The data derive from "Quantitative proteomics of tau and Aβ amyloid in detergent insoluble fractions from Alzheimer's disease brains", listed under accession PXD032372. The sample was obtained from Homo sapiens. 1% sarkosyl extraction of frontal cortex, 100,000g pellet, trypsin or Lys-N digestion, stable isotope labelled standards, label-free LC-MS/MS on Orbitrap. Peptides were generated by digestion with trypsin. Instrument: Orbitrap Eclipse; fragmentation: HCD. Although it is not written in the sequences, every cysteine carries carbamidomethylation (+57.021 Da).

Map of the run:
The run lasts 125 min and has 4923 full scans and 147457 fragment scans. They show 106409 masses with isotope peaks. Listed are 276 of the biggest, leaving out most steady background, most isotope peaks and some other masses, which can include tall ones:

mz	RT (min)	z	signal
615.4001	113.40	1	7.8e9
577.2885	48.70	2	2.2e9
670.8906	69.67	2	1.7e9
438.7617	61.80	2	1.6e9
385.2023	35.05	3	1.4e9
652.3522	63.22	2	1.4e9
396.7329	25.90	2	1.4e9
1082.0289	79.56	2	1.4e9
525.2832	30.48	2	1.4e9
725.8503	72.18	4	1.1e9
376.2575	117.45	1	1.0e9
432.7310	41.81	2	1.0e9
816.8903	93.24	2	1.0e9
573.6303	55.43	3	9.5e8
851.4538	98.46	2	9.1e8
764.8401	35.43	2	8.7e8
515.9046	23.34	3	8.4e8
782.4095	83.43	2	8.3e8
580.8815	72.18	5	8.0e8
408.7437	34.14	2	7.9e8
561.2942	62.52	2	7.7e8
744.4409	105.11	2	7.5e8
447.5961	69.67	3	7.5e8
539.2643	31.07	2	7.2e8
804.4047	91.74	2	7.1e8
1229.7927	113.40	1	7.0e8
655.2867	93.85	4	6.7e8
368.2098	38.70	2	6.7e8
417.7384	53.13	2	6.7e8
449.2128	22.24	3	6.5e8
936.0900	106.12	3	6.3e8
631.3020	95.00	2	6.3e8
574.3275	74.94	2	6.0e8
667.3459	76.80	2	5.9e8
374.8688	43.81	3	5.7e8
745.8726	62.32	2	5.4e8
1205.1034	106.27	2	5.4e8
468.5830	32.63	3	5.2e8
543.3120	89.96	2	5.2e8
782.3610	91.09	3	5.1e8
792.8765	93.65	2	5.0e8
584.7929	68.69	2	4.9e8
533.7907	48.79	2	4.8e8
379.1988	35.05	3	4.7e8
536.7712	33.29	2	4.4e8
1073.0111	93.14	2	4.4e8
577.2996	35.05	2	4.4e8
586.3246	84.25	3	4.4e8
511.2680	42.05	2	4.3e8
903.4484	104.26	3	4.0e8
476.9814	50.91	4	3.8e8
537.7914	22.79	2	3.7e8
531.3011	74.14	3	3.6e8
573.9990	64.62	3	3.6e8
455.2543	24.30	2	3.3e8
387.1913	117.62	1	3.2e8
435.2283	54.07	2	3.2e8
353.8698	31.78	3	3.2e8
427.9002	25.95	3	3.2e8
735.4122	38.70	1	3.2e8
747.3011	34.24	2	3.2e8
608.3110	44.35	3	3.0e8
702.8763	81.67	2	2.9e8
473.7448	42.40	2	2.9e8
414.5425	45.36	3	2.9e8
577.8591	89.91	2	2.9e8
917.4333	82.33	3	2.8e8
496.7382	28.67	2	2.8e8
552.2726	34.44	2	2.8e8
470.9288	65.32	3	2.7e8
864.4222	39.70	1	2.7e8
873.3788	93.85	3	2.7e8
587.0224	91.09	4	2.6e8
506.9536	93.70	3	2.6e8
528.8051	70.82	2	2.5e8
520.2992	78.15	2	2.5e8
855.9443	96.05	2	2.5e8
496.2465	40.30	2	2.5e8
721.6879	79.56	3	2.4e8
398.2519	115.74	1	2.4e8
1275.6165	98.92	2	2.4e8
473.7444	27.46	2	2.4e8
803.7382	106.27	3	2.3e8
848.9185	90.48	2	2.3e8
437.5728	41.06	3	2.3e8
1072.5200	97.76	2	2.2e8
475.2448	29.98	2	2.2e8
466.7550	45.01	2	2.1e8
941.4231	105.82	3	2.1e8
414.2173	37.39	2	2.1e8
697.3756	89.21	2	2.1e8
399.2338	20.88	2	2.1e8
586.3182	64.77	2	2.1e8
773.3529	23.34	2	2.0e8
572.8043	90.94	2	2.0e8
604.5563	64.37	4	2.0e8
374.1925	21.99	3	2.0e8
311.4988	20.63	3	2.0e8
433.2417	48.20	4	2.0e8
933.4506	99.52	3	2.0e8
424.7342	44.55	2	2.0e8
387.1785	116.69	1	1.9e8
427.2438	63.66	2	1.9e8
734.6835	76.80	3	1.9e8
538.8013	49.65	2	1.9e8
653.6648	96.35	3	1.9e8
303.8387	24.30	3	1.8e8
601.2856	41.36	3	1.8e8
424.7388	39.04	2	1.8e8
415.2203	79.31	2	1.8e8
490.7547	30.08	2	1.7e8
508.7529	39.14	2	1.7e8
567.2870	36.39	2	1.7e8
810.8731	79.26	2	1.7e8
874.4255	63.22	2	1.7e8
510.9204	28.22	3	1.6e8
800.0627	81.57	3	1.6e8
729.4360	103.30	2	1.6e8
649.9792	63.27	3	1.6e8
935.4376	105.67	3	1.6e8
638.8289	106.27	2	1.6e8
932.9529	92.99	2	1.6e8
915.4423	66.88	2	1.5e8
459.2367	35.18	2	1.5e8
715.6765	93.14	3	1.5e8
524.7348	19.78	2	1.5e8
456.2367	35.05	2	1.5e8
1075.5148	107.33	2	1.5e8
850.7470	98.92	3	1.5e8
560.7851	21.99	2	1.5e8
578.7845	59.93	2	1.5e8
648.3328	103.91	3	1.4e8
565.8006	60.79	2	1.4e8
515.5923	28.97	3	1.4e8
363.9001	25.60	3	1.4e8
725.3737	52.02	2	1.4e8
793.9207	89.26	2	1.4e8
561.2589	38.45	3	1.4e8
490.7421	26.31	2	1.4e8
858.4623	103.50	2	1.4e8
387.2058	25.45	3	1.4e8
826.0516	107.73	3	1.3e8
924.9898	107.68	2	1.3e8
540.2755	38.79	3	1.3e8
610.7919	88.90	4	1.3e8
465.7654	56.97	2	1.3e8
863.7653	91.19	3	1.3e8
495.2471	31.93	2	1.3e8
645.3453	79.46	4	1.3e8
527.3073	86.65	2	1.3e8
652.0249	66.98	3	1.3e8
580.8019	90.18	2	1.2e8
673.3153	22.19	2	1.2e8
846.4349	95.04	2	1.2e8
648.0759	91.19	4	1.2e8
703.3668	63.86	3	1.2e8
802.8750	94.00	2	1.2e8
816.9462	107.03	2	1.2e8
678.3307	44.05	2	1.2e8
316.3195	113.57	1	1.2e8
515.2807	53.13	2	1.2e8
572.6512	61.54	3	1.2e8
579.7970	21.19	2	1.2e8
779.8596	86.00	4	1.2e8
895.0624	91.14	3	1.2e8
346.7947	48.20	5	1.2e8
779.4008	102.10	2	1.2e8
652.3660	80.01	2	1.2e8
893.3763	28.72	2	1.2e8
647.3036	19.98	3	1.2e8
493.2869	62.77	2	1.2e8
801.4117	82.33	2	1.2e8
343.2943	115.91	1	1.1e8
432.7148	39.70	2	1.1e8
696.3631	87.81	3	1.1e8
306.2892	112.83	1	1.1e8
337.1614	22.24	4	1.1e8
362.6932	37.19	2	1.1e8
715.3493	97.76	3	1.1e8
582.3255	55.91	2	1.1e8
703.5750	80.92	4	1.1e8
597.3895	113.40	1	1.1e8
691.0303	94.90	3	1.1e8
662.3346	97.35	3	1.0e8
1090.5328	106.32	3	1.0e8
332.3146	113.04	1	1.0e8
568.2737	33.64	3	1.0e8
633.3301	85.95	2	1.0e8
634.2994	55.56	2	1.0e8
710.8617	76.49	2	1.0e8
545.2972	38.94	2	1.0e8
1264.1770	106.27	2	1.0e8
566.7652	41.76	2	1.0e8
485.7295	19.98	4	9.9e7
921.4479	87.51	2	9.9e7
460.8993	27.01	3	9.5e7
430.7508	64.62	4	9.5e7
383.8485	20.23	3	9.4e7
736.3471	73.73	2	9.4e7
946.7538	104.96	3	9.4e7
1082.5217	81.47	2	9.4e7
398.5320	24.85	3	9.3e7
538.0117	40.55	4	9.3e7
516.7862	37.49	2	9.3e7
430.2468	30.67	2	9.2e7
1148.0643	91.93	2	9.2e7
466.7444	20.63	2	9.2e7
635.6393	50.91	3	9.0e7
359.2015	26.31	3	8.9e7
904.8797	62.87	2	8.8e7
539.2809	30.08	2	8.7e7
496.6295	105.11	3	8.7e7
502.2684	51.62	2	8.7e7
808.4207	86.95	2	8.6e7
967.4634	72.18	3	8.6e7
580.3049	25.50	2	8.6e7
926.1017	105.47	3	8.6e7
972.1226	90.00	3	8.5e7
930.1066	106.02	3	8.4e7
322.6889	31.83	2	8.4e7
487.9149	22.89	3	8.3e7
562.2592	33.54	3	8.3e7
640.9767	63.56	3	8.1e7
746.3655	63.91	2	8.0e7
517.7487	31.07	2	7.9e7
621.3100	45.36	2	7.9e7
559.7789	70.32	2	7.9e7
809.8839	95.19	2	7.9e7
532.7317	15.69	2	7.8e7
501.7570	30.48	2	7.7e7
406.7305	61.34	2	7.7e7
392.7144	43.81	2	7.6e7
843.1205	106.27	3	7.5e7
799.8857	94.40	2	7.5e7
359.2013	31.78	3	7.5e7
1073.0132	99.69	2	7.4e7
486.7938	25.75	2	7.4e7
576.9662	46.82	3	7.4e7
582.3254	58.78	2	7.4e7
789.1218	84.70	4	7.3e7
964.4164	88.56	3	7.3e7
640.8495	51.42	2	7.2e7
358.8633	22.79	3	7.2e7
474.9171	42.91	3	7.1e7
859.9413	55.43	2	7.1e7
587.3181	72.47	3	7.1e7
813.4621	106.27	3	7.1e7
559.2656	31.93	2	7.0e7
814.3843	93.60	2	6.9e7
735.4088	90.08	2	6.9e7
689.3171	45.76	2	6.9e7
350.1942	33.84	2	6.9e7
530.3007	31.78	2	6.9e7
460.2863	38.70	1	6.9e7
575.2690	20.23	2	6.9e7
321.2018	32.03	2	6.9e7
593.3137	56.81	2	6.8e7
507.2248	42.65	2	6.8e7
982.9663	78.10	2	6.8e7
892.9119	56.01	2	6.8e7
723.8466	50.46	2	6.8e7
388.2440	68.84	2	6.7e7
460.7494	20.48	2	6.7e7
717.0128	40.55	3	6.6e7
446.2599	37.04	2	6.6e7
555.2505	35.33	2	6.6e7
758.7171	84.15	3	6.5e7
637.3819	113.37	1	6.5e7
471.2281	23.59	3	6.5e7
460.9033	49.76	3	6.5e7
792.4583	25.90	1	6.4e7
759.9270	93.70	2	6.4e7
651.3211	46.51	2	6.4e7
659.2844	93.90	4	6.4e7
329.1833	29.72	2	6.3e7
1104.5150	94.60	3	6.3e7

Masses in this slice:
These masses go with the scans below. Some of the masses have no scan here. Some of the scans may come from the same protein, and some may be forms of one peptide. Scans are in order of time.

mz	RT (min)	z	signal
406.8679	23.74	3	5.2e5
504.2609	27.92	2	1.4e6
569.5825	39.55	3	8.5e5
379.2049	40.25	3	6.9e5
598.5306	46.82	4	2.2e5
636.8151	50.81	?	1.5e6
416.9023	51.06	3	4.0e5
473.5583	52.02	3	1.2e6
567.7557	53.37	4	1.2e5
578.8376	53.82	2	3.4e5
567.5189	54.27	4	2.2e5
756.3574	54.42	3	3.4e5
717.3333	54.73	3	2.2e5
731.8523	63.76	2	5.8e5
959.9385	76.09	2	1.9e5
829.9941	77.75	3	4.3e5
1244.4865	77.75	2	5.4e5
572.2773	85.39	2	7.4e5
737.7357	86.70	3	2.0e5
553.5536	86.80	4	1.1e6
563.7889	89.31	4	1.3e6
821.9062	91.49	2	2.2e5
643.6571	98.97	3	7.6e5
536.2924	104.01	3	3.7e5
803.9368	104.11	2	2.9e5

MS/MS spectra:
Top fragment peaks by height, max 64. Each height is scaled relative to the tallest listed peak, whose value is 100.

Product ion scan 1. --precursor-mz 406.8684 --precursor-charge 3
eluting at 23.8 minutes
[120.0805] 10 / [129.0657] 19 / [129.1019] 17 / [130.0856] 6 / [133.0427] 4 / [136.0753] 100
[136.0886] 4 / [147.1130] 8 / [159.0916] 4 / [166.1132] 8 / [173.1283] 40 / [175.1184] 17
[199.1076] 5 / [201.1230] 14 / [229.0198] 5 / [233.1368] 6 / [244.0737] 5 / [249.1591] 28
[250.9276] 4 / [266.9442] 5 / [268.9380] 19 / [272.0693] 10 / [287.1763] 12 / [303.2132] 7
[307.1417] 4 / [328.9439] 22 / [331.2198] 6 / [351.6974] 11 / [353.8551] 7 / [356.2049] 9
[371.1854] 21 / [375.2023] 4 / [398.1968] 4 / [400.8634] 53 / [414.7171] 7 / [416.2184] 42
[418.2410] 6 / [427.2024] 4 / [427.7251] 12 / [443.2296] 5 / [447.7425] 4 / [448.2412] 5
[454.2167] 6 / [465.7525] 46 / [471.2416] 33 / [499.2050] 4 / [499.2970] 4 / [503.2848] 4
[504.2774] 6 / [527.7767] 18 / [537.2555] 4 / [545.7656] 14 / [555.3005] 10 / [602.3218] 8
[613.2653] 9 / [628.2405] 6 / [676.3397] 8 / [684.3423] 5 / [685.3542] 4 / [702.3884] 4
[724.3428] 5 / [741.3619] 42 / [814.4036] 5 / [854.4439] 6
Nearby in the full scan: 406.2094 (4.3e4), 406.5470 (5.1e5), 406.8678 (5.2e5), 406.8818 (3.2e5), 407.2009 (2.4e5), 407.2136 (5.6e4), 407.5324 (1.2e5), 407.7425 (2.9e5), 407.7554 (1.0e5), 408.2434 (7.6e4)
Annotated peaks: 175.1184 is y1 +R, 331.2198 is y2 +R, 166.1132 is y2^2, 287.1763 is y4^2 +IE, 702.3884 is y5 +E, 351.6974 is y5^2, 416.2184 is y6^2 +E, 465.7525 is y7^2 +V, 545.7656 is y8^2 +C, 685.3542 is y5-17, 814.4036 is y6-17, 537.2555 is y8-17^2, 272.0693 is b2-17, 628.2405 is b5-18, 400.8634 is parent-18^3, 471.2416 is internal-VEEI, 133.0427 is imm C(cam)
Hits:
1. QCVEEIERR 0.99
Apparently also in the isolation window: YLSLGEHDRK (3+, m/z 406.55): 147.1130 is y1, 303.2132 is y2, 418.2410 is y3, 555.3005 is y4, 684.3423 is y5, 741.3619 is y6, 854.4439 is y7

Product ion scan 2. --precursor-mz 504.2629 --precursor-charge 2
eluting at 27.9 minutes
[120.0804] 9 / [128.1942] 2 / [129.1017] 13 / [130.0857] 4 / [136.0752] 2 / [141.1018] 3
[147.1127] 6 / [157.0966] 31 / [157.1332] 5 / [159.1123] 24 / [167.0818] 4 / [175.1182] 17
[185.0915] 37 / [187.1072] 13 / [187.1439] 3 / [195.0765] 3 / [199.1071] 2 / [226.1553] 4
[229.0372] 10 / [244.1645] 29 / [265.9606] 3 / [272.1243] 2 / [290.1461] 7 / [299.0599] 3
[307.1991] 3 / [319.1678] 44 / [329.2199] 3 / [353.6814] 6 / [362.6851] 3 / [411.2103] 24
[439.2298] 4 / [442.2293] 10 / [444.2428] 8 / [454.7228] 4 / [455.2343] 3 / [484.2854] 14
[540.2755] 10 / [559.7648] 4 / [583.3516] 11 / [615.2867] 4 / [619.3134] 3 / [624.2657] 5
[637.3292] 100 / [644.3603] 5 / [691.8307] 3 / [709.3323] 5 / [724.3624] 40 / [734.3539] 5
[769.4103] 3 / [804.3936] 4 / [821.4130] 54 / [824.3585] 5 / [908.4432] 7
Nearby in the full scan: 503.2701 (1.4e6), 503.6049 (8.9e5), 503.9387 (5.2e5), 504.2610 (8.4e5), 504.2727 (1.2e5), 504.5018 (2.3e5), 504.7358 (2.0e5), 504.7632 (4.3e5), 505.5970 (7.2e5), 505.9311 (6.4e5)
Annotated peaks: 175.1182 is y1 +R, 439.2298 is y3 +TY, 540.2755 is y4 +T, 637.3292 is y5 +P, 319.1678 is y5^2, 724.3624 is y6 +S, 362.6851 is y6^2, 821.4130 is y7 +P, 411.2103 is y7^2, 908.4432 is y8 +S, 454.7228 is y8^2, 187.1072 is b2 +VS, 619.3134 is y5-18, 353.6814 is y6-18^2, 804.3936 is y7-17, 159.1123 is a2, 157.0966 is internal-SP-28, 167.0818 is internal-SP-18, 185.0915 is internal-SP, 199.1071 is internal-PT, 272.1243 is internal-SPS, 136.0752 is imm Y
Hits:
1. VSPSPTTYR 0.99

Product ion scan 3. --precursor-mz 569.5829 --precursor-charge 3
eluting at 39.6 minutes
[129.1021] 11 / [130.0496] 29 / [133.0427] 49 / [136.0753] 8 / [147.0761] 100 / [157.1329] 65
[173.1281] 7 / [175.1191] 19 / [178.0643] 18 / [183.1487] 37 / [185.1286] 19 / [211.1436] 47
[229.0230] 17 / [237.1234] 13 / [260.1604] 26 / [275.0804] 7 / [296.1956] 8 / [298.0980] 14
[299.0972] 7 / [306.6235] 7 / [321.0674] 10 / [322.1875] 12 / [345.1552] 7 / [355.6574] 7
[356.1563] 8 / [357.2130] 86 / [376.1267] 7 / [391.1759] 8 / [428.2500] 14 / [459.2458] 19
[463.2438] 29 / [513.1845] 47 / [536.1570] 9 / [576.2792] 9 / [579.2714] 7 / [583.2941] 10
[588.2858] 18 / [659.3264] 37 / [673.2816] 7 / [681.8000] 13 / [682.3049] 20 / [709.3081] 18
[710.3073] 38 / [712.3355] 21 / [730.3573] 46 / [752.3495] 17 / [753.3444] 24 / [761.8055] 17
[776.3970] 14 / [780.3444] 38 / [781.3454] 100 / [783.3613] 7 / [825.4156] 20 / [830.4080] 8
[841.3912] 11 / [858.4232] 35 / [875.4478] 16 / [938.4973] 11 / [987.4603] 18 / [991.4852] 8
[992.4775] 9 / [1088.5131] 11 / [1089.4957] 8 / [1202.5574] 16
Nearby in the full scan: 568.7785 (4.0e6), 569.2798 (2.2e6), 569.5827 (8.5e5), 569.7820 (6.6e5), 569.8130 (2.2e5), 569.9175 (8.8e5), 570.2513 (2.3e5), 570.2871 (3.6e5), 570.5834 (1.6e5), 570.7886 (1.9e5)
Annotated peaks: 175.1191 is y1 +R, 322.1875 is y2 +F, 459.2458 is y3 +H, 588.2858 is y4 +E, 659.3264 is y5 +A, 730.3573 is y6 +A, 858.4232 is y7 +Q, 987.4603 is y8 +E, 1088.5131 is y9 +T, 1202.5574 is y10 +N, 681.8000 is y11^2 +C, 761.8055 is y12^2 +C, 185.1286 is b2 +AL, 345.1552 is b3 +C, 841.3912 is y7-17, 673.2816 is y11-17^2, 157.1329 is a2, 376.1267 is internal-CNT, 536.1570 is internal-CCNT, 133.0427 is imm C(cam), 682.3049 is y11^2 M+1
Hits:
1. ALCCNTEQAAEHFR 0.99

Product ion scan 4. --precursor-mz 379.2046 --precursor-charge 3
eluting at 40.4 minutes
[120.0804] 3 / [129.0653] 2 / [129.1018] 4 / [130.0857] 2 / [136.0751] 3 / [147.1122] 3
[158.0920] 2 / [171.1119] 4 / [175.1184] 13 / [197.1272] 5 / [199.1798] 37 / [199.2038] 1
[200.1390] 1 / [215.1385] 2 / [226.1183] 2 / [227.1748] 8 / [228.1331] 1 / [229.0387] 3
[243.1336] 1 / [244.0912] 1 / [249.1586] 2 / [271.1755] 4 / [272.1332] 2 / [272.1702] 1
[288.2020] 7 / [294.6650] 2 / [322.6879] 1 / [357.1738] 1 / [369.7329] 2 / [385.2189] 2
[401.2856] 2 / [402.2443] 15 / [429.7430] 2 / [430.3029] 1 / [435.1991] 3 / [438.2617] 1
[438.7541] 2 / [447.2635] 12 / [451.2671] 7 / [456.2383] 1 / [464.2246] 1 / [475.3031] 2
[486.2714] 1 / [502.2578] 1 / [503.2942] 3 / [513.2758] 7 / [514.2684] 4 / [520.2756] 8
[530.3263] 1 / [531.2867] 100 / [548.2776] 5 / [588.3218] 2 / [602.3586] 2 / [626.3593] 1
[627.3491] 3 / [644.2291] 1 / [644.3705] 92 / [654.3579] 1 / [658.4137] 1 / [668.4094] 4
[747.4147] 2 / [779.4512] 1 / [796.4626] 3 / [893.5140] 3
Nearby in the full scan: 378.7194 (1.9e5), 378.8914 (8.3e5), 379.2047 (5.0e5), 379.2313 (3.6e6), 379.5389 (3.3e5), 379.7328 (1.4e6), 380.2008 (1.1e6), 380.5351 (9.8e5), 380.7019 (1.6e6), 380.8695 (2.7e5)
Annotated peaks: 175.1184 is y1 +R, 288.2020 is y2 +I, 451.2671 is y3 +Y, 588.3218 is y4 +H, 294.6650 is y4^2, 272.1332 is b2 +RD, 435.1991 is b3 +Y, 548.2776 is b4 +L, 158.0920 is y1-17, 271.1755 is y2-17, 136.0751 is imm Y
Hits:
1. RDYLHYIR 0.90

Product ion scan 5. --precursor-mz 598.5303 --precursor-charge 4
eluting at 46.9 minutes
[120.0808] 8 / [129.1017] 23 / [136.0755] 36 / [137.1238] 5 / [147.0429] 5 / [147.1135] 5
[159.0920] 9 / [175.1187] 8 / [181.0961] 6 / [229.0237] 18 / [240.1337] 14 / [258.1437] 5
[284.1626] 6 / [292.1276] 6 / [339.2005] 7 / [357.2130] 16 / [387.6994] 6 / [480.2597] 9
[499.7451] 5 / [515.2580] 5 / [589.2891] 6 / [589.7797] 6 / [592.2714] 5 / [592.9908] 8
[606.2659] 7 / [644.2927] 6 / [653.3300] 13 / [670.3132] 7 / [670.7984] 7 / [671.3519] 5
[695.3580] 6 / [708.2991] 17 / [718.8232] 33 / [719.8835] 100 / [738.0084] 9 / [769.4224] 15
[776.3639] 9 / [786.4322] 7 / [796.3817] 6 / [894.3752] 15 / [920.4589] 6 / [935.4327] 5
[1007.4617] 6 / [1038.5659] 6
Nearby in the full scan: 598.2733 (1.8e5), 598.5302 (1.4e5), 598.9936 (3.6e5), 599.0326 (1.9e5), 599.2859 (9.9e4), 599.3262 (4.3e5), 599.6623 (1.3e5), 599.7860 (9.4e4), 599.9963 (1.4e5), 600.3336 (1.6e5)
Annotated peaks: 175.1187 is y1 +R, 653.3300 is y5, 499.7451 is y8^2 +CGK, 670.3132 is y11^2 +PDE, 718.8232 is y12^2 +P, 606.2659 is y15^3 +HQD, 292.1276 is b2 +YQ, 695.3580 is b6-17, 120.0808 is imm F, 136.0755 is imm Y
Hits:
1. YQVAIHQDPPDECGKTEFTR 0.90

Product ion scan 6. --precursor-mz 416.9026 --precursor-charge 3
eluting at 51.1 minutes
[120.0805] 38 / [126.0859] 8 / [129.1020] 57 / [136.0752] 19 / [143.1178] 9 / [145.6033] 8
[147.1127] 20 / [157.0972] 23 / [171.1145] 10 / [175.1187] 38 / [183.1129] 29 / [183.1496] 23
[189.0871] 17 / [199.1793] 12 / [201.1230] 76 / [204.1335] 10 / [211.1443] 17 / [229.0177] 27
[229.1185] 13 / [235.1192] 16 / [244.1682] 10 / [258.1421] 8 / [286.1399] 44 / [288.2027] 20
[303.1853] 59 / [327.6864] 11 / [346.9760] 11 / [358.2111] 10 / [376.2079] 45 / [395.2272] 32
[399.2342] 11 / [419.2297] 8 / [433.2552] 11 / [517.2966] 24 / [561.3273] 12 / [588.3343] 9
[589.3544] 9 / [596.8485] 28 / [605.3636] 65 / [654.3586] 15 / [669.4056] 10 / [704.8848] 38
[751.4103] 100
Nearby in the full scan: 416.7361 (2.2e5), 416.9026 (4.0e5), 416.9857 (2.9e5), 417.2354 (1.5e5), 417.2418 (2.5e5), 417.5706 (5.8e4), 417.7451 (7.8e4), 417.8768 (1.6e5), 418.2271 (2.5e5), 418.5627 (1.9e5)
Annotated peaks: 147.1127 is y1 +K, 244.1682 is y2 +P, 517.2966 is y5 +VSS, 654.3586 is y6 +H, 327.6864 is y6^2, 751.4103 is y7 +P, 376.2079 is y7^2, 157.0972 is b2 +VG, 129.1020 is a2, 286.1399 is internal-GDL
Hits:
1. VGDLLPHVSSPK 0.99

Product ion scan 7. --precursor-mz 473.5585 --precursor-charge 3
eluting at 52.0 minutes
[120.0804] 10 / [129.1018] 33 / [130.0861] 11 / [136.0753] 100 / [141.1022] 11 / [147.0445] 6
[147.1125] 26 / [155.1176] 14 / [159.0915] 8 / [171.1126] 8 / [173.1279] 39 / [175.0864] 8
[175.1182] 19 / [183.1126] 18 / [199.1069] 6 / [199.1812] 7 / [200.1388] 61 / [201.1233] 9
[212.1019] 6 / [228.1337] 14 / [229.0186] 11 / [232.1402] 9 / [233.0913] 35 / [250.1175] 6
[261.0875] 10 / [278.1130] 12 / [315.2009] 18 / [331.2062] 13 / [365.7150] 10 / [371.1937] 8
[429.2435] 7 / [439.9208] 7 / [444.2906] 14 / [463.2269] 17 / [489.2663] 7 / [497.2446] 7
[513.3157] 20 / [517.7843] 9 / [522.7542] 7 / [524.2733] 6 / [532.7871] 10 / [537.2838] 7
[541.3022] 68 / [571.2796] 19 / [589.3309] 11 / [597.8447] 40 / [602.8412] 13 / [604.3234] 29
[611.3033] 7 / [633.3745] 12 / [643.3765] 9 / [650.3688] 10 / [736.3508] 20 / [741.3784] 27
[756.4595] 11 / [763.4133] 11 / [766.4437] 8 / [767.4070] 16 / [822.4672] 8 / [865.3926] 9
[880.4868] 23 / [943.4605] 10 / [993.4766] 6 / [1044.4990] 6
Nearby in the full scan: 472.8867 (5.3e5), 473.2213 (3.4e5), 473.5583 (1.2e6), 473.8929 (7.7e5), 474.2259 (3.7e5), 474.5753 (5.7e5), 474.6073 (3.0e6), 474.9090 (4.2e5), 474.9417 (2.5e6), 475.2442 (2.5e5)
Annotated peaks: 175.1182 is y1 +R, 232.1402 is y2 +G, 331.2062 is y3 +V, 444.2906 is y4 +I, 604.3234 is y5 +C, 741.3784 is y6 +H, 371.1937 is y6^2, 943.4605 is y7 +W(ox), 1044.4990 is y8 +T, 522.7542 is y8^2, 571.2796 is y9^2 +P, 278.1130 is b2 +YN, 261.0875 is b2-17, 250.1175 is a2, 136.0753 is imm Y, 159.0915 is imm W
Hits:
1. YNPTW(ox)HCIVGR 0.90

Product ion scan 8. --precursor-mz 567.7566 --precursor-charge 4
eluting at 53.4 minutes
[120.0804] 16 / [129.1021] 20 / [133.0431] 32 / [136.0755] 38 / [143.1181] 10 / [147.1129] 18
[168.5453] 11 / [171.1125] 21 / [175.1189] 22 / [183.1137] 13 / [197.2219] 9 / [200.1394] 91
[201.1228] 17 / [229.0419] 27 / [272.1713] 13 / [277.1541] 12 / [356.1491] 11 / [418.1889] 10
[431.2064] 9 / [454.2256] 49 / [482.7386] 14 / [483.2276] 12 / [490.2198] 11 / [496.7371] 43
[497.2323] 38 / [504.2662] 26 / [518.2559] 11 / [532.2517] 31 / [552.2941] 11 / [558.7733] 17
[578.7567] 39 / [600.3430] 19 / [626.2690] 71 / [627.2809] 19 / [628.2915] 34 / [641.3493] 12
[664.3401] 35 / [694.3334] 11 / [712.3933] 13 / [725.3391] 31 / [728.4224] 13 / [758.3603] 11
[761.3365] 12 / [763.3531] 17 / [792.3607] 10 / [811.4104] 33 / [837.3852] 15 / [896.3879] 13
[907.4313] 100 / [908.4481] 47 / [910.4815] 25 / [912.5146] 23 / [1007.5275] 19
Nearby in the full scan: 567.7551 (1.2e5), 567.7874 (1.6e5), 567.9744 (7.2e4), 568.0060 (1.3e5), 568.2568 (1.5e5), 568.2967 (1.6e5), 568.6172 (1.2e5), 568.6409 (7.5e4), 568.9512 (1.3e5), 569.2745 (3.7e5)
Annotated peaks: 175.1189 is y1 +R, 626.2690 is y4 +CQY, 725.3391 is y5 +V, 896.3879 is b8, 578.7567 is b10^2 +PY, 628.2915 is b11^2 +V, 133.0431 is imm C(cam), 136.0755 is imm Y
Hits:
1. DTHKPGEMPYVCQVCQYR 0.90

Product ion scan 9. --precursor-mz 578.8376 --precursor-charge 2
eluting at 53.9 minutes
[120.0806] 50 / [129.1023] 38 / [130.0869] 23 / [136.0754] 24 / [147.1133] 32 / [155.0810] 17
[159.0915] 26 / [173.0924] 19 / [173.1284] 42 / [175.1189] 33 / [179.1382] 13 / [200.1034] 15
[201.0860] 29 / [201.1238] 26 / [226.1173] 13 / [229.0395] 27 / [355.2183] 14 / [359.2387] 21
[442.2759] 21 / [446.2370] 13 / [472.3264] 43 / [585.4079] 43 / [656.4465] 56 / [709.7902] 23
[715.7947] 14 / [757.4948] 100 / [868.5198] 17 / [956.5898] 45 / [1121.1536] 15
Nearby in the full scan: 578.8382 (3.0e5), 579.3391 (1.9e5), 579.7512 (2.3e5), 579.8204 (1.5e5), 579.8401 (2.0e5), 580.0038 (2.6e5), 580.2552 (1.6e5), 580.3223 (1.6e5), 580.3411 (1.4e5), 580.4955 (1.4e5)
Annotated peaks: 175.1189 is y1 +R, 359.2387 is y3 +IA, 472.3264 is y4 +I, 585.4079 is y5 +I, 656.4465 is y6 +A, 757.4948 is y7 +T, 956.5898 is y9 +AQ, 201.0860 is b2 +EA, 868.5198 is y8-17, 173.0924 is a2, 200.1034 is internal-AQ
Hits:
1. EAAQTAIIIAR 0.99

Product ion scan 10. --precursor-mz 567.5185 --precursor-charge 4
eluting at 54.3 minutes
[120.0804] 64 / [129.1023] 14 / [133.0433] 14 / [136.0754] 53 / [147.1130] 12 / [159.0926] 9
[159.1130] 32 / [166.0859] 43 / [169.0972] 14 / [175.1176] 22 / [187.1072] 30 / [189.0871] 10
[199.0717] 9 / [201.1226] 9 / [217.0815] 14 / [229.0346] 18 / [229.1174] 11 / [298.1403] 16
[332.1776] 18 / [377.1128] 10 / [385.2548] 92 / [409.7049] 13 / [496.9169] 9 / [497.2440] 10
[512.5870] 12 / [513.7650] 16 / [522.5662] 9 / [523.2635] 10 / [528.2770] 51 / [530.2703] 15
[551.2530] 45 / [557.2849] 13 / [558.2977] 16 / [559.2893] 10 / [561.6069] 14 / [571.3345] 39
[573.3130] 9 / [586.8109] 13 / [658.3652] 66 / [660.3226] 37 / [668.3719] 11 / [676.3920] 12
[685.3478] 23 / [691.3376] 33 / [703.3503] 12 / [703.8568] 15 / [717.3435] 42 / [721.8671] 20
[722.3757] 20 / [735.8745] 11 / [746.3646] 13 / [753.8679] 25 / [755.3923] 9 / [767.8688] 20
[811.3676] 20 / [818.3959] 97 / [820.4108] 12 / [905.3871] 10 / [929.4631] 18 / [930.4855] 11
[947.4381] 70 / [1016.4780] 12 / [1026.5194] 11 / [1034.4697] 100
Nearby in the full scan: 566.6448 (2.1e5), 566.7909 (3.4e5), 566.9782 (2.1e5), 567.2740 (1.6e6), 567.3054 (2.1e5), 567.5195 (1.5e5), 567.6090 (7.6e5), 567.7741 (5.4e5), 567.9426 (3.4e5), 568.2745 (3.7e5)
Annotated peaks: 147.1130 is y1 +K, 668.3719 is y6, 755.3923 is y7 +S, 929.4631 is y9 +SS, 1026.5194 is y10 +P, 513.7650 is y10^2, 557.2849 is y11^2 +S, 551.2530 is b5, 811.3676 is b7 +PY, 129.1023 is y1-18, 523.2635 is a5, 136.0754 is imm Y
Hits:
1. HQDGLPYIDDSPSSSPHLSSK 0.90

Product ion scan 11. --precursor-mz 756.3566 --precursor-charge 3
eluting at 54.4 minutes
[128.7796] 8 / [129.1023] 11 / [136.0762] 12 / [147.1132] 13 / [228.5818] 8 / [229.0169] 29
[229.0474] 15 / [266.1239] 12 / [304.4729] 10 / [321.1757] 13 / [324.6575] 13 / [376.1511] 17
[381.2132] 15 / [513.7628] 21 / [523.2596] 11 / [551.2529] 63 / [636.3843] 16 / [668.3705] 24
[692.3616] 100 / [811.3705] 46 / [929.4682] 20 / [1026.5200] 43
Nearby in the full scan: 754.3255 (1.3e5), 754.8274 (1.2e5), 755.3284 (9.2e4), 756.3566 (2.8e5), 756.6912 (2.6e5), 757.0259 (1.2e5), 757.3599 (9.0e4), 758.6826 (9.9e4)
The same neutral mass as scan 10, in a different charge state and at about the same time. The peaks in common include scan 10's b5, b7, y1, y6, y9, y10 and y10^2.
Annotated peaks: 147.1132 is y1 +K, 321.1757 is y3 +SS, 668.3705 is y6 +PHL, 929.4682 is y9 +SSS, 1026.5200 is y10 +P, 513.7628 is y10^2, 266.1239 is b2 +HQ, 551.2529 is b5 +DGL, 324.6575 is b6^2 +P, 811.3705 is b7 +Y, 129.1023 is y1-18, 523.2596 is a5, 136.0762 is imm Y
Hits:
1. HQDGLPYIDDSPSSSPHLSSK 0.90

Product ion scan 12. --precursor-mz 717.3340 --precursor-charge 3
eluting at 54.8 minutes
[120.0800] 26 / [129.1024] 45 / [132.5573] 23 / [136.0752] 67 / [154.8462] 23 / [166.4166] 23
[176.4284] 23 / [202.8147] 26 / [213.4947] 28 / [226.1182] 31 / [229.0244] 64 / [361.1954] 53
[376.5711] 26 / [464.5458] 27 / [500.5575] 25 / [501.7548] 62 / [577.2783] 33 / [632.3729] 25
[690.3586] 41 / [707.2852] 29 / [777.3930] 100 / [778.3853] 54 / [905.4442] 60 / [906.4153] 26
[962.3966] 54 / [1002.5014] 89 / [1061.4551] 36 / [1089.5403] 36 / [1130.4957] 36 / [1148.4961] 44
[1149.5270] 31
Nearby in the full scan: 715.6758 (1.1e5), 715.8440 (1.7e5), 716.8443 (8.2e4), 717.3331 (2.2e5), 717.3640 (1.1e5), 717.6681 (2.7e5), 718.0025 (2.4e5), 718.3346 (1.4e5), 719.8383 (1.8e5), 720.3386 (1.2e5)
Annotated peaks: 361.1954 is y2 +WR, 577.2783 is y4 +SE, 690.3586 is y5 +L, 777.3930 is y6 +S, 905.4442 is y7 +Q, 1002.5014 is y8 +P, 501.7548 is y8^2, 1089.5403 is y9 +S, 962.3966 is b10, 1061.4551 is b11 +V, 1148.4961 is b12 +S, 1130.4957 is b12-18, 226.1182 is internal-PQ, 136.0752 is imm Y
Hits:
1. SSYSSQHGGAVSPQSLSEWR 0.90

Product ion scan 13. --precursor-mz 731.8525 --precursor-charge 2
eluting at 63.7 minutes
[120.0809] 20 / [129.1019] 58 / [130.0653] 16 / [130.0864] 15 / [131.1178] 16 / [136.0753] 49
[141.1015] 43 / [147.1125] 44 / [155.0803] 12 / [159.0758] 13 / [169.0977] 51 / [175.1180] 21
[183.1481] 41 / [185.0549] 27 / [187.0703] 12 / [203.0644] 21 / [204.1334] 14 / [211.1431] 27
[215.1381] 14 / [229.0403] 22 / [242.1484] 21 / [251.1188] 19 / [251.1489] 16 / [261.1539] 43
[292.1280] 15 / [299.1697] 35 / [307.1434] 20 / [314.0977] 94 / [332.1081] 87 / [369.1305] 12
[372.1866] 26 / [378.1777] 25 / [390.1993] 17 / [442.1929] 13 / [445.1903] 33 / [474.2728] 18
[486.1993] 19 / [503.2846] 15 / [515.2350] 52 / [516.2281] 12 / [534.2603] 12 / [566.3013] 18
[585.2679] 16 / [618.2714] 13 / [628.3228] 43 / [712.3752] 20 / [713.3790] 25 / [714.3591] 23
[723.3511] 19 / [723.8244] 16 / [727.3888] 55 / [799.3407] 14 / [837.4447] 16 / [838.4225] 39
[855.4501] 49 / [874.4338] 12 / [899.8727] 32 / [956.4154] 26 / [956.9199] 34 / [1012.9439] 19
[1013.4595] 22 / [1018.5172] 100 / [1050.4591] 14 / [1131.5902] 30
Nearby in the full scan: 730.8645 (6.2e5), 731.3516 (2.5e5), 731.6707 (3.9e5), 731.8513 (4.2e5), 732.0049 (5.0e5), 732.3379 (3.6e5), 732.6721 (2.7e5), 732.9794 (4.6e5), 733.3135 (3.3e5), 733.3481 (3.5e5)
Annotated peaks: 147.1125 is y1 +K, 307.1434 is y2 +C, 378.1777 is y3 +A, 515.2350 is y4 +H, 628.3228 is y5 +L, 727.3888 is y6 +V, 855.4501 is y7 +Q, 1018.5172 is y8 +Y, 1131.5902 is y9 +L, 566.3013 is y9^2, 203.0644 is b2 +DS, 332.1081 is b3 +E, 445.1903 is b4 +L, 129.1019 is y1-18, 130.0864 is y1-17, 838.4225 is y7-17, 185.0549 is b2-18, 314.0977 is b3-18, 534.2603 is b9-18^2, 251.1489 is internal-LH, 292.1280 is internal-YQ, 369.1305 is internal-HAC, 136.0753 is imm Y
Hits:
1. DSELYQVLHACK 0.99

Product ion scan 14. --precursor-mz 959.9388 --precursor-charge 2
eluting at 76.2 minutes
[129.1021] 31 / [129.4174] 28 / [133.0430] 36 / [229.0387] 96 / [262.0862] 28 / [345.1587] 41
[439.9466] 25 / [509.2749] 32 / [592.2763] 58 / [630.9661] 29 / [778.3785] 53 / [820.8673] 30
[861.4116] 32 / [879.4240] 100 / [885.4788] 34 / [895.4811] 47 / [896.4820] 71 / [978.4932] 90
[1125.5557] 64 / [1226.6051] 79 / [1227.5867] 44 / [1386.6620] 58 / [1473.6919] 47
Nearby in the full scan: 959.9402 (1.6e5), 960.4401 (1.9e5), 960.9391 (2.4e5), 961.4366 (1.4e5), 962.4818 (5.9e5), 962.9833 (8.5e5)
Annotated peaks: 592.2763 is y6, 778.3785 is y8 +SV, 879.4240 is y9 +T, 978.4932 is y10 +V, 1125.5557 is y11 +F, 1226.6051 is y12 +T, 1473.6919 is y14 +SC, 345.1587 is b3 +LAC, 129.1021 is y1-18, 861.4116 is y9-18, 262.0862 is internal-CT, 133.0430 is imm C(cam)
Hits:
1. LACTSCTFVTSVGDAMAK 0.99

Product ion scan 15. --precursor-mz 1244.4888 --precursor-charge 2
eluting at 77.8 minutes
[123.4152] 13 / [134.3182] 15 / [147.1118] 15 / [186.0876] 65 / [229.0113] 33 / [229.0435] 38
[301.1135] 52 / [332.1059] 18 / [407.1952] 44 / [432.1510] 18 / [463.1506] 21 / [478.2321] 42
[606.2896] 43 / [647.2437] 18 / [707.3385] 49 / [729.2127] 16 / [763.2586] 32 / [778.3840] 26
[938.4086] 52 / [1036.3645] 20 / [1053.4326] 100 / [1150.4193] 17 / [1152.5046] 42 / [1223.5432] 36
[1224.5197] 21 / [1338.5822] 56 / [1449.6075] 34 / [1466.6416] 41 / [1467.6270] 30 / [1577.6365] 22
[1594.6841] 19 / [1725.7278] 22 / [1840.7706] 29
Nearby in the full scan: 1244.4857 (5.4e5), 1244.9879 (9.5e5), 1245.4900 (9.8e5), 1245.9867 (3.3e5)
Annotated peaks: 147.1118 is y1 +K, 407.1952 is y3 +ME, 478.2321 is y4 +A, 606.2896 is y5 +Q, 707.3385 is y6 +T, 778.3840 is y7 +A, 938.4086 is y8 +C, 1053.4326 is y9 +D, 1152.5046 is y10 +V, 1223.5432 is y11 +A, 1338.5822 is y12 +D, 1466.6416 is y13 +Q, 1594.6841 is y14 +Q, 1725.7278 is y15 +M, 1840.7706 is y16 +D, 186.0876 is b2 +NA, 301.1135 is b3 +D, 432.1510 is b4 +M, 763.2586 is b7 +SED, 1150.4193 is b10 +MQQ, 1449.6075 is y13-17, 1577.6365 is y14-17, 463.1506 is internal-DMSE
Hits:
1. NADMSEDMQQDAVDCATQAMEK 0.99

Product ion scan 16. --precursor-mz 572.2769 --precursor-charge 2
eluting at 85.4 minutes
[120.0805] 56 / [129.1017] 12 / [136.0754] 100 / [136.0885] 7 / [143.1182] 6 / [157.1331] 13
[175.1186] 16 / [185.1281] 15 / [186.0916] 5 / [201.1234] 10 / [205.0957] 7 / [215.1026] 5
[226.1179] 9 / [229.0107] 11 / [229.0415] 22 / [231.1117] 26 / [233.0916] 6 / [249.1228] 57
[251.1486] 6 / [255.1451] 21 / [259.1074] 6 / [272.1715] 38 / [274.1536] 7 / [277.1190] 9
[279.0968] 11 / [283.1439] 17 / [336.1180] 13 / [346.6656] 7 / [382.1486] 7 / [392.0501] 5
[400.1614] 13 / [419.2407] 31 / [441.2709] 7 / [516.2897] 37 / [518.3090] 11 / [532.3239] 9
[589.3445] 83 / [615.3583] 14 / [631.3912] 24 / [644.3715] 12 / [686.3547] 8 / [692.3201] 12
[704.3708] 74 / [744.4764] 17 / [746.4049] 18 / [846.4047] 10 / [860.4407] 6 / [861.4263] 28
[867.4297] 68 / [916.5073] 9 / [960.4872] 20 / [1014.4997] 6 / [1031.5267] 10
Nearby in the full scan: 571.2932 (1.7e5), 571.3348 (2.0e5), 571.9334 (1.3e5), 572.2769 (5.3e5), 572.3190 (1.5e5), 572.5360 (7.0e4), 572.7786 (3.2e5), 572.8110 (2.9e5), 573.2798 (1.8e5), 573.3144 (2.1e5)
Annotated peaks: 175.1186 is y1 +R, 272.1715 is y2 +P, 419.2407 is y3 +F, 532.3239 is y4 +L, 589.3445 is y5 +G, 704.3708 is y6 +D, 867.4297 is y7 +Y, 1014.4997 is y8 +F, 277.1190 is b2 +EF, 255.1451 is y2-17, 686.3547 is y6-18, 259.1074 is b2-18, 249.1228 is a2, 279.0968 is internal-YD, 336.1180 is internal-YDG, 120.0805 is imm F, 136.0754 is imm Y
Hits:
1. EFYDGLFPR 0.99

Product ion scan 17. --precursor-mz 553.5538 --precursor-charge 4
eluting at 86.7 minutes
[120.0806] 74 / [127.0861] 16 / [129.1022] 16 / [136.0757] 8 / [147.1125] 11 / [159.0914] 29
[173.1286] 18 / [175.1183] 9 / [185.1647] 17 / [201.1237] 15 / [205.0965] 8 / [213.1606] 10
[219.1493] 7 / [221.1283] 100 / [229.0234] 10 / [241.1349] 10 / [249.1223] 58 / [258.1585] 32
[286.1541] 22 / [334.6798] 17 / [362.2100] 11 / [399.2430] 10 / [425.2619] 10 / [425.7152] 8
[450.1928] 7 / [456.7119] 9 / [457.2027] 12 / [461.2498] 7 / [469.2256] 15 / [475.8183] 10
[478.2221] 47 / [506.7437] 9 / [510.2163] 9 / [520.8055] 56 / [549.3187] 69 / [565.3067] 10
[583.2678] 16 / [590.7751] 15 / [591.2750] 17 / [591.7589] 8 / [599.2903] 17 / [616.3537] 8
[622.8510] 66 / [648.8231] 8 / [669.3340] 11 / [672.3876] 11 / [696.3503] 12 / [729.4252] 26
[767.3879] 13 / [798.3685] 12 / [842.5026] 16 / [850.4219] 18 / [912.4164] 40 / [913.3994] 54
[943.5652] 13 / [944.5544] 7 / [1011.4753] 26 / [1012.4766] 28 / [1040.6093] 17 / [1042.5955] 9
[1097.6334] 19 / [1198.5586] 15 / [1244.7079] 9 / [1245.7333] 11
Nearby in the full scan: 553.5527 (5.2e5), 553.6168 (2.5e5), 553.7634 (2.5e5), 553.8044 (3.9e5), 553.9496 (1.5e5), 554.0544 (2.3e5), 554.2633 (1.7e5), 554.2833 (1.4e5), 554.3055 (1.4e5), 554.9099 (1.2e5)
Annotated peaks: 147.1125 is y1 +K, 729.4252 is y6, 842.5026 is y7 +L, 943.5652 is y8 +T, 1040.6093 is y9 +P, 520.8055 is y9^2, 1097.6334 is y10 +G, 549.3187 is y10^2, 1244.7079 is y11 +F, 622.8510 is y11^2, 672.3876 is y12^2 +V, 469.2256 is b4, 583.2678 is b5 +N, 696.3503 is b6 +L, 767.3879 is b7 +A, 129.1022 is y1-18, 850.4219 is b8-18, 425.7152 is b8-18^2, 120.0806 is imm F
Hits:
1. MSLHNLATVFGPTLLRPSEK 0.99
Apparently also in the isolation window: TFLVWVNEEDHLR (3+, m/z 553.28): 175.1183 is y1, 249.1223 is b2, 362.2100 is b3, 425.2619 is y3, 669.3340 is y5, 798.3685 is y6, 912.4164 is y7

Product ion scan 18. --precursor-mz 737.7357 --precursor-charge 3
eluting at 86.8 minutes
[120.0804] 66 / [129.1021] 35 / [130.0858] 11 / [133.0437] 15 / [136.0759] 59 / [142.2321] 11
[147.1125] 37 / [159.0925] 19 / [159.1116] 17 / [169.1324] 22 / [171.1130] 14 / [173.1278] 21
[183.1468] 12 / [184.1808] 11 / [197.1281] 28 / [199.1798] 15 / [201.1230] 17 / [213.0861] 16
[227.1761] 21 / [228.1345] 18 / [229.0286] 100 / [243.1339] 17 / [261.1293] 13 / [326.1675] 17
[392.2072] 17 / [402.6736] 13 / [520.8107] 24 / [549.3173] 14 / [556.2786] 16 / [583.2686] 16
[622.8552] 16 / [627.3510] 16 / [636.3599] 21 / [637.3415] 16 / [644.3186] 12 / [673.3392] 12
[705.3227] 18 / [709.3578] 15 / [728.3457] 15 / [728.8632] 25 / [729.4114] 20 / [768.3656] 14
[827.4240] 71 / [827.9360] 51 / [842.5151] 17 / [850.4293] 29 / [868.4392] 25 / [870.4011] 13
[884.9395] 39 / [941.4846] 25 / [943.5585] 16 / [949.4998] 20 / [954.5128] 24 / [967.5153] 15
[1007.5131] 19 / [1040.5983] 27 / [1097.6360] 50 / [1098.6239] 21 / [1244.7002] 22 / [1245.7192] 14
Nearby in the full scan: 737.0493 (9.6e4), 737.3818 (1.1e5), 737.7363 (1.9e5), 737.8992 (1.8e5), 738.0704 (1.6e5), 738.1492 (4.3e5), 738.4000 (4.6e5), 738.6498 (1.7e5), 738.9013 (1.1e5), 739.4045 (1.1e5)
Same neutral mass as scan 17, in a different charge state and at about the same time. The peaks in common include that scan's y7, y8, y9, y9^2, y10, y10^2, y11 and y11^2.
Annotated peaks: 147.1125 is y1 +K, 842.5151 is y7, 943.5585 is y8 +T, 1040.5983 is y9 +P, 520.8107 is y9^2, 1097.6360 is y10 +G, 549.3173 is y10^2, 1244.7002 is y11 +F, 622.8552 is y11^2, 627.3510 is y17^3, 583.2686 is b5, 868.4392 is b8 +LAT, 967.5153 is b9 +V, 129.1021 is y1-18, 130.0858 is y1-17, 850.4293 is b8-18, 949.4998 is b9-18, 120.0804 is imm F
Hits:
1. MSLHNLATVFGPTLLRPSEK 0.90

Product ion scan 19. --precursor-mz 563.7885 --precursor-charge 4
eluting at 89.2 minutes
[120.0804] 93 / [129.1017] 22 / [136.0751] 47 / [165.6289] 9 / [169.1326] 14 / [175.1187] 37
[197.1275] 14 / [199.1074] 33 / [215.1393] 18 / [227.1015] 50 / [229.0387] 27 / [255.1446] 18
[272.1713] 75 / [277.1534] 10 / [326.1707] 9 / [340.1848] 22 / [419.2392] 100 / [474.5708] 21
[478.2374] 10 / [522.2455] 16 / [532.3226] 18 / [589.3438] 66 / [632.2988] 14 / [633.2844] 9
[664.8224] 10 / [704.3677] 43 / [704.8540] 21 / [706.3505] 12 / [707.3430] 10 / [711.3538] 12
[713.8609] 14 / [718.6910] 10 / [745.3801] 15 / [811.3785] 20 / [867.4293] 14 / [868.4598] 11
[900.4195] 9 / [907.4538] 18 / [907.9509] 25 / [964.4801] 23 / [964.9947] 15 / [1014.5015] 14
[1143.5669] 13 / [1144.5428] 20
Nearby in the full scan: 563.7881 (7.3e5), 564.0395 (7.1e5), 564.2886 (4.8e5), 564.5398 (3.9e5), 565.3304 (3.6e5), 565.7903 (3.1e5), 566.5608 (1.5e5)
Relative to scan 16, the neutral mass is about 1108.59 Da heavier. The peaks in common include scan 16's y1, y2, y3, y4, y5, y6, y7 and y8.
Annotated peaks: 175.1187 is y1 +R, 272.1713 is y2 +P, 419.2392 is y3 +F, 532.3226 is y4 +L, 589.3438 is y5 +G, 704.3677 is y6 +D, 867.4293 is y7 +Y, 1014.5015 is y8 +F, 704.8540 is y11^2 +HKE, 907.4538 is y14^2 +YEI, 197.1275 is b2 +VP, 326.1707 is b3 +E, 255.1446 is y2-17, 169.1326 is a2, 199.1074 is internal-PE-28, 227.1015 is internal-PE, 277.1534 is internal-LY, 340.1848 is internal-PEL, 745.3801 is internal-PELYEI, 120.0804 is imm F, 136.0751 is imm Y, 907.9509 is y14^2 M+1
Hits:
1. VPELYEIHKEFYDGLFPR 0.99

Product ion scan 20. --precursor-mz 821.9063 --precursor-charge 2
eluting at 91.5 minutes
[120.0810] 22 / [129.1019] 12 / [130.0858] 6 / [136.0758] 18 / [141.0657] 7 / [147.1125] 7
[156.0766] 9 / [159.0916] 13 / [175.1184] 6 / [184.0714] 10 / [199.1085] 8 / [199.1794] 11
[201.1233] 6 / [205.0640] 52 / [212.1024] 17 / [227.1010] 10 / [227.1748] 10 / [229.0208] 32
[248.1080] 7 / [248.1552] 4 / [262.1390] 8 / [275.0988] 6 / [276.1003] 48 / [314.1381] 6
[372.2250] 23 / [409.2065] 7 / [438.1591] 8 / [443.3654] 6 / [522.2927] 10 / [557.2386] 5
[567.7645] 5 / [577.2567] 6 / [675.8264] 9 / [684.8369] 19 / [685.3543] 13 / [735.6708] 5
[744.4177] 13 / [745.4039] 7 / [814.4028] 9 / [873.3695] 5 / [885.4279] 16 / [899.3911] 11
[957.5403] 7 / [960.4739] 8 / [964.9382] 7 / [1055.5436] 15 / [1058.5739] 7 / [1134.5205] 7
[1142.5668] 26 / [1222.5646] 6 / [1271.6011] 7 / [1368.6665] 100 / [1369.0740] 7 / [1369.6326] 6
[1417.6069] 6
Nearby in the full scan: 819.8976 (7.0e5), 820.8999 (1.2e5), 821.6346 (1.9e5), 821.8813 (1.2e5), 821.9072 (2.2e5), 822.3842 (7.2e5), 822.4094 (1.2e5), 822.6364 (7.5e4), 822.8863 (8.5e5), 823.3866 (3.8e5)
Annotated peaks: 147.1125 is y1 +K, 372.2250 is y3 +PQ, 744.4177 is y7, 957.5403 is y9 +NV, 1058.5739 is y10 +T, 438.1591 is b4, 899.3911 is b8, 1271.6011 is b12, 1368.6665 is b13 +P, 129.1019 is y1-18, 130.0858 is y1-17, 120.0810 is imm F
Hits:
1. (pyro)-QNDPFTNVTASLPQK 0.99
Apparently also in the isolation window: M(ox)GAPESGLAEYLFDK (2+, m/z 822.38): 205.0640 is b2, 262.1390 is y2, 276.1003 is b3, 409.2065 is y3, 522.2927 is y4, 685.3543 is y5, 814.4028 is y6, 1055.5436 is y9

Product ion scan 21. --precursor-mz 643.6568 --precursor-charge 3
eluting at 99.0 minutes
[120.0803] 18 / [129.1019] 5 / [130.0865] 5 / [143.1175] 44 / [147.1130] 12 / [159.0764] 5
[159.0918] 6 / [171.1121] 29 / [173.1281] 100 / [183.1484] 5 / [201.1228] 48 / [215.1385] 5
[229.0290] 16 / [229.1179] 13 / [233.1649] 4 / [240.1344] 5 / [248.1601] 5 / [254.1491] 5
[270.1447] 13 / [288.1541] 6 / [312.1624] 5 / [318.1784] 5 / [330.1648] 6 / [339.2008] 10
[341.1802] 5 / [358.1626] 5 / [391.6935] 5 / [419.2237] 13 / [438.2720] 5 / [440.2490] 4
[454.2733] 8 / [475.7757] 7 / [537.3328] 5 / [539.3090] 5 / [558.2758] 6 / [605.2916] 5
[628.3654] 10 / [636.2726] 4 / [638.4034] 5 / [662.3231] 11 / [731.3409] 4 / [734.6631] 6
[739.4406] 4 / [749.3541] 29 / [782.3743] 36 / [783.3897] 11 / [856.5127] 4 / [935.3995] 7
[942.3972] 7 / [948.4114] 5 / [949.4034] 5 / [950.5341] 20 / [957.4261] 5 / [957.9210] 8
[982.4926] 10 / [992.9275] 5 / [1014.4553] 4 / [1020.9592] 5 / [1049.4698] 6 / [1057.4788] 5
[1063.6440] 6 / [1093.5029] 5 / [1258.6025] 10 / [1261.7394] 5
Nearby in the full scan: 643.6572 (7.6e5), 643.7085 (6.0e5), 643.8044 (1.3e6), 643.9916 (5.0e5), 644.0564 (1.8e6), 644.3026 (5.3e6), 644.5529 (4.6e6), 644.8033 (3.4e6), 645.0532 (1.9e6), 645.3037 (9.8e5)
Annotated peaks: 147.1130 is y1 +K, 782.3743 is y7, 391.6935 is y7^2, 982.4926 is y9 +SL, 1258.6025 is y11 +FE, 201.1228 is b2 +SL, 330.1648 is b3 +E, 558.2758 is b5 +DL, 129.1019 is y1-18, 130.0865 is y1-17, 173.1281 is a2, 358.1626 is internal-LED, 636.2726 is internal-PENASH, 120.0803 is imm F
Hits:
1. SLEDLIFESLPENASHK 0.90

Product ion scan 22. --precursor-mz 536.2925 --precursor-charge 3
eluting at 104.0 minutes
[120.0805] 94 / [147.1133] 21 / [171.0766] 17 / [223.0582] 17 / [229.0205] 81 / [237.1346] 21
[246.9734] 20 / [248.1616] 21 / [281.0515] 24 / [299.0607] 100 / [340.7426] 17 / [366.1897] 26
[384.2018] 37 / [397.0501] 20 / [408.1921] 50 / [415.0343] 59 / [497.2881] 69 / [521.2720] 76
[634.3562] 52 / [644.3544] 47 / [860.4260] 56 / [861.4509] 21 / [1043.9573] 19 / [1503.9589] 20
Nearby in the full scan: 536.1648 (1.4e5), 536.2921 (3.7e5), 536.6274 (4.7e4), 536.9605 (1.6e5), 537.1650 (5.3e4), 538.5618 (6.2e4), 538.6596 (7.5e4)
Annotated peaks: 147.1133 is y1 +K, 248.1616 is y2 +T, 408.1921 is y3 +C, 521.2720 is y4 +L, 634.3562 is y5 +L, 237.1346 is b2 +HV, 384.2018 is b3 +F, 497.2881 is b4 +L, 644.3544 is b5 +F, 860.4260 is b7 +TD, 366.1897 is b3-18, 120.0805 is imm F
Hits:
1. HVFLFTDLLLCTK 0.99

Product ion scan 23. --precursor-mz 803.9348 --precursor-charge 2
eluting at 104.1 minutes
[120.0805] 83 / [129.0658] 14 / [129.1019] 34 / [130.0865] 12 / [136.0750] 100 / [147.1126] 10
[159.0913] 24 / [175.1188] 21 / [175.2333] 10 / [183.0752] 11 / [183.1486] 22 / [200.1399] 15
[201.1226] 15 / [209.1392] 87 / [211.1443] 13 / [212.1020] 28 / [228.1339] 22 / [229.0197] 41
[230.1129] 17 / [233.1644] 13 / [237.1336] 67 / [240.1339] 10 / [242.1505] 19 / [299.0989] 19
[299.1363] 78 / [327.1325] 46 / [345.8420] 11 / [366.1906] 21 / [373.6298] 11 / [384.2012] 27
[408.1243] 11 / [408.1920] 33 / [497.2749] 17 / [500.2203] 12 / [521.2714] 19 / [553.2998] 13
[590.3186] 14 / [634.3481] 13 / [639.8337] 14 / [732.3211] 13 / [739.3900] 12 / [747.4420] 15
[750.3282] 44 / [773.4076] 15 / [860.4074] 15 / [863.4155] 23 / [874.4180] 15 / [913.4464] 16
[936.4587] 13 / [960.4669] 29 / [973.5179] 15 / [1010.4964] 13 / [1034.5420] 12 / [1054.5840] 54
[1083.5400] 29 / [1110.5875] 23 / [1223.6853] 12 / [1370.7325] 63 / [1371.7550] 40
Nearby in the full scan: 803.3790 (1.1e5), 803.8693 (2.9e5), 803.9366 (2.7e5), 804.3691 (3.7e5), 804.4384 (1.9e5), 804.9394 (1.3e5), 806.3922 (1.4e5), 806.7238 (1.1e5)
Same neutral mass as scan 22, at another charge and at about the same time. The peaks in common include that scan's b2, b3, y1, y3, y4 and y5.
Annotated peaks: 147.1126 is y1 +K, 408.1920 is y3 +CT, 521.2714 is y4 +L, 634.3481 is y5 +L, 747.4420 is y6 +L, 1110.5875 is y9 +FTD, 1223.6853 is y10 +L, 1370.7325 is y11 +F, 237.1336 is b2 +HV, 384.2012 is b3 +F, 973.5179 is b8, 129.1019 is y1-18, 130.0865 is y1-17, 366.1906 is b3-18, 209.1392 is a2, 120.0805 is imm F
Hits:
1. HVFLFTDLLLCTK 0.99

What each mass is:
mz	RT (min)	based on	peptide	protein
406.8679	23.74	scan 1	QCVEEIERR	BCR
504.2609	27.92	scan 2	VSPSPTTYR	BCR
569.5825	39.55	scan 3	ALCCNTEQAAEHFR	POGZ
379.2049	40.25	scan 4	RDYLHYIR	RPS11
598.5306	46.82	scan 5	YQVAIHQDPPDECGKTEFTR	ATE1
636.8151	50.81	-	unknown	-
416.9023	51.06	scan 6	VGDLLPHVSSPK	WDR19
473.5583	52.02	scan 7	YNPTW(ox)HCIVGR	DYNLL2 (or a close relative)
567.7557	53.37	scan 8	DTHKPGEMPYVCQVCQYR	POGZ
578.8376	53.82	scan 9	EAAQTAIIIAR	WDR19
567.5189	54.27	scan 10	HQDGLPYIDDSPSSSPHLSSK	BCR
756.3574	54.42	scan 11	HQDGLPYIDDSPSSSPHLSSK	BCR
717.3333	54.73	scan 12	SSYSSQHGGAVSPQSLSEWR	PITPNM1
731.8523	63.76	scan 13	DSELYQVLHACK	DPYSL5
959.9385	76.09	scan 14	LACTSCTFVTSVGDAMAK	POGZ
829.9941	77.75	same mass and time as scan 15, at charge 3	NADMSEDMQQDAVDCATQAMEK	DYNLL2
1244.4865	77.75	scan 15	NADMSEDMQQDAVDCATQAMEK	DYNLL2
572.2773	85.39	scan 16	EFYDGLFPR	BCR
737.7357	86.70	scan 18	MSLHNLATVFGPTLLRPSEK	BCR
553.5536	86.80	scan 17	MSLHNLATVFGPTLLRPSEK	BCR
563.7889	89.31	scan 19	VPELYEIHKEFYDGLFPR	BCR
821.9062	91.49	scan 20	(pyro)-QNDPFTNVTASLPQK	RAB11FIP2
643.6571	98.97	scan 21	SLEDLIFESLPENASHK	ATE1 (or a close relative)
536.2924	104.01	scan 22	HVFLFTDLLLCTK	BCR
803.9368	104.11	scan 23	HVFLFTDLLLCTK	BCR

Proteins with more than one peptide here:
- Scans 1, 2, 10, 11, 16, 17, 18, 19, 22 and 23: 7 peptides of Breakpoint cluster region protein (BCR, P11274). These scans cover residues 353-361, 449-469, 550-567, 727-739, 1073-1081 and 1198-1217 of its 1271 residues.
- Scans 3, 8 and 14: 3 peptides of Pogo transposable element with ZNF domain (POGZ, Q7Z3K3). These scans cover residues 581-598, 815-832 and 984-997 of its 1410 residues.
- Scans 5 and 21: 2 peptides of Isoform ATE1-2 of Arginyl-tRNA--protein transferase 1 (ATE1, O95260-2). These scans cover residues 253-269 and 298-317 of its 518 residues. 1 of the peptides could also come from a close relative.
- Scans 6 and 9: 2 peptides of WD repeat-containing protein 19 (WDR19, Q8NEZ3). These scans cover residues 885-896 and 1104-1114 of its 1342 residues.
- Scans 7 and 15: 2 peptides of Dynein light chain 2, cytoplasmic (DYNLL2, Q96FJ2). These scans cover residues 10-31 and 50-60 of its 89 residues. 1 of the peptides could also come from a close relative.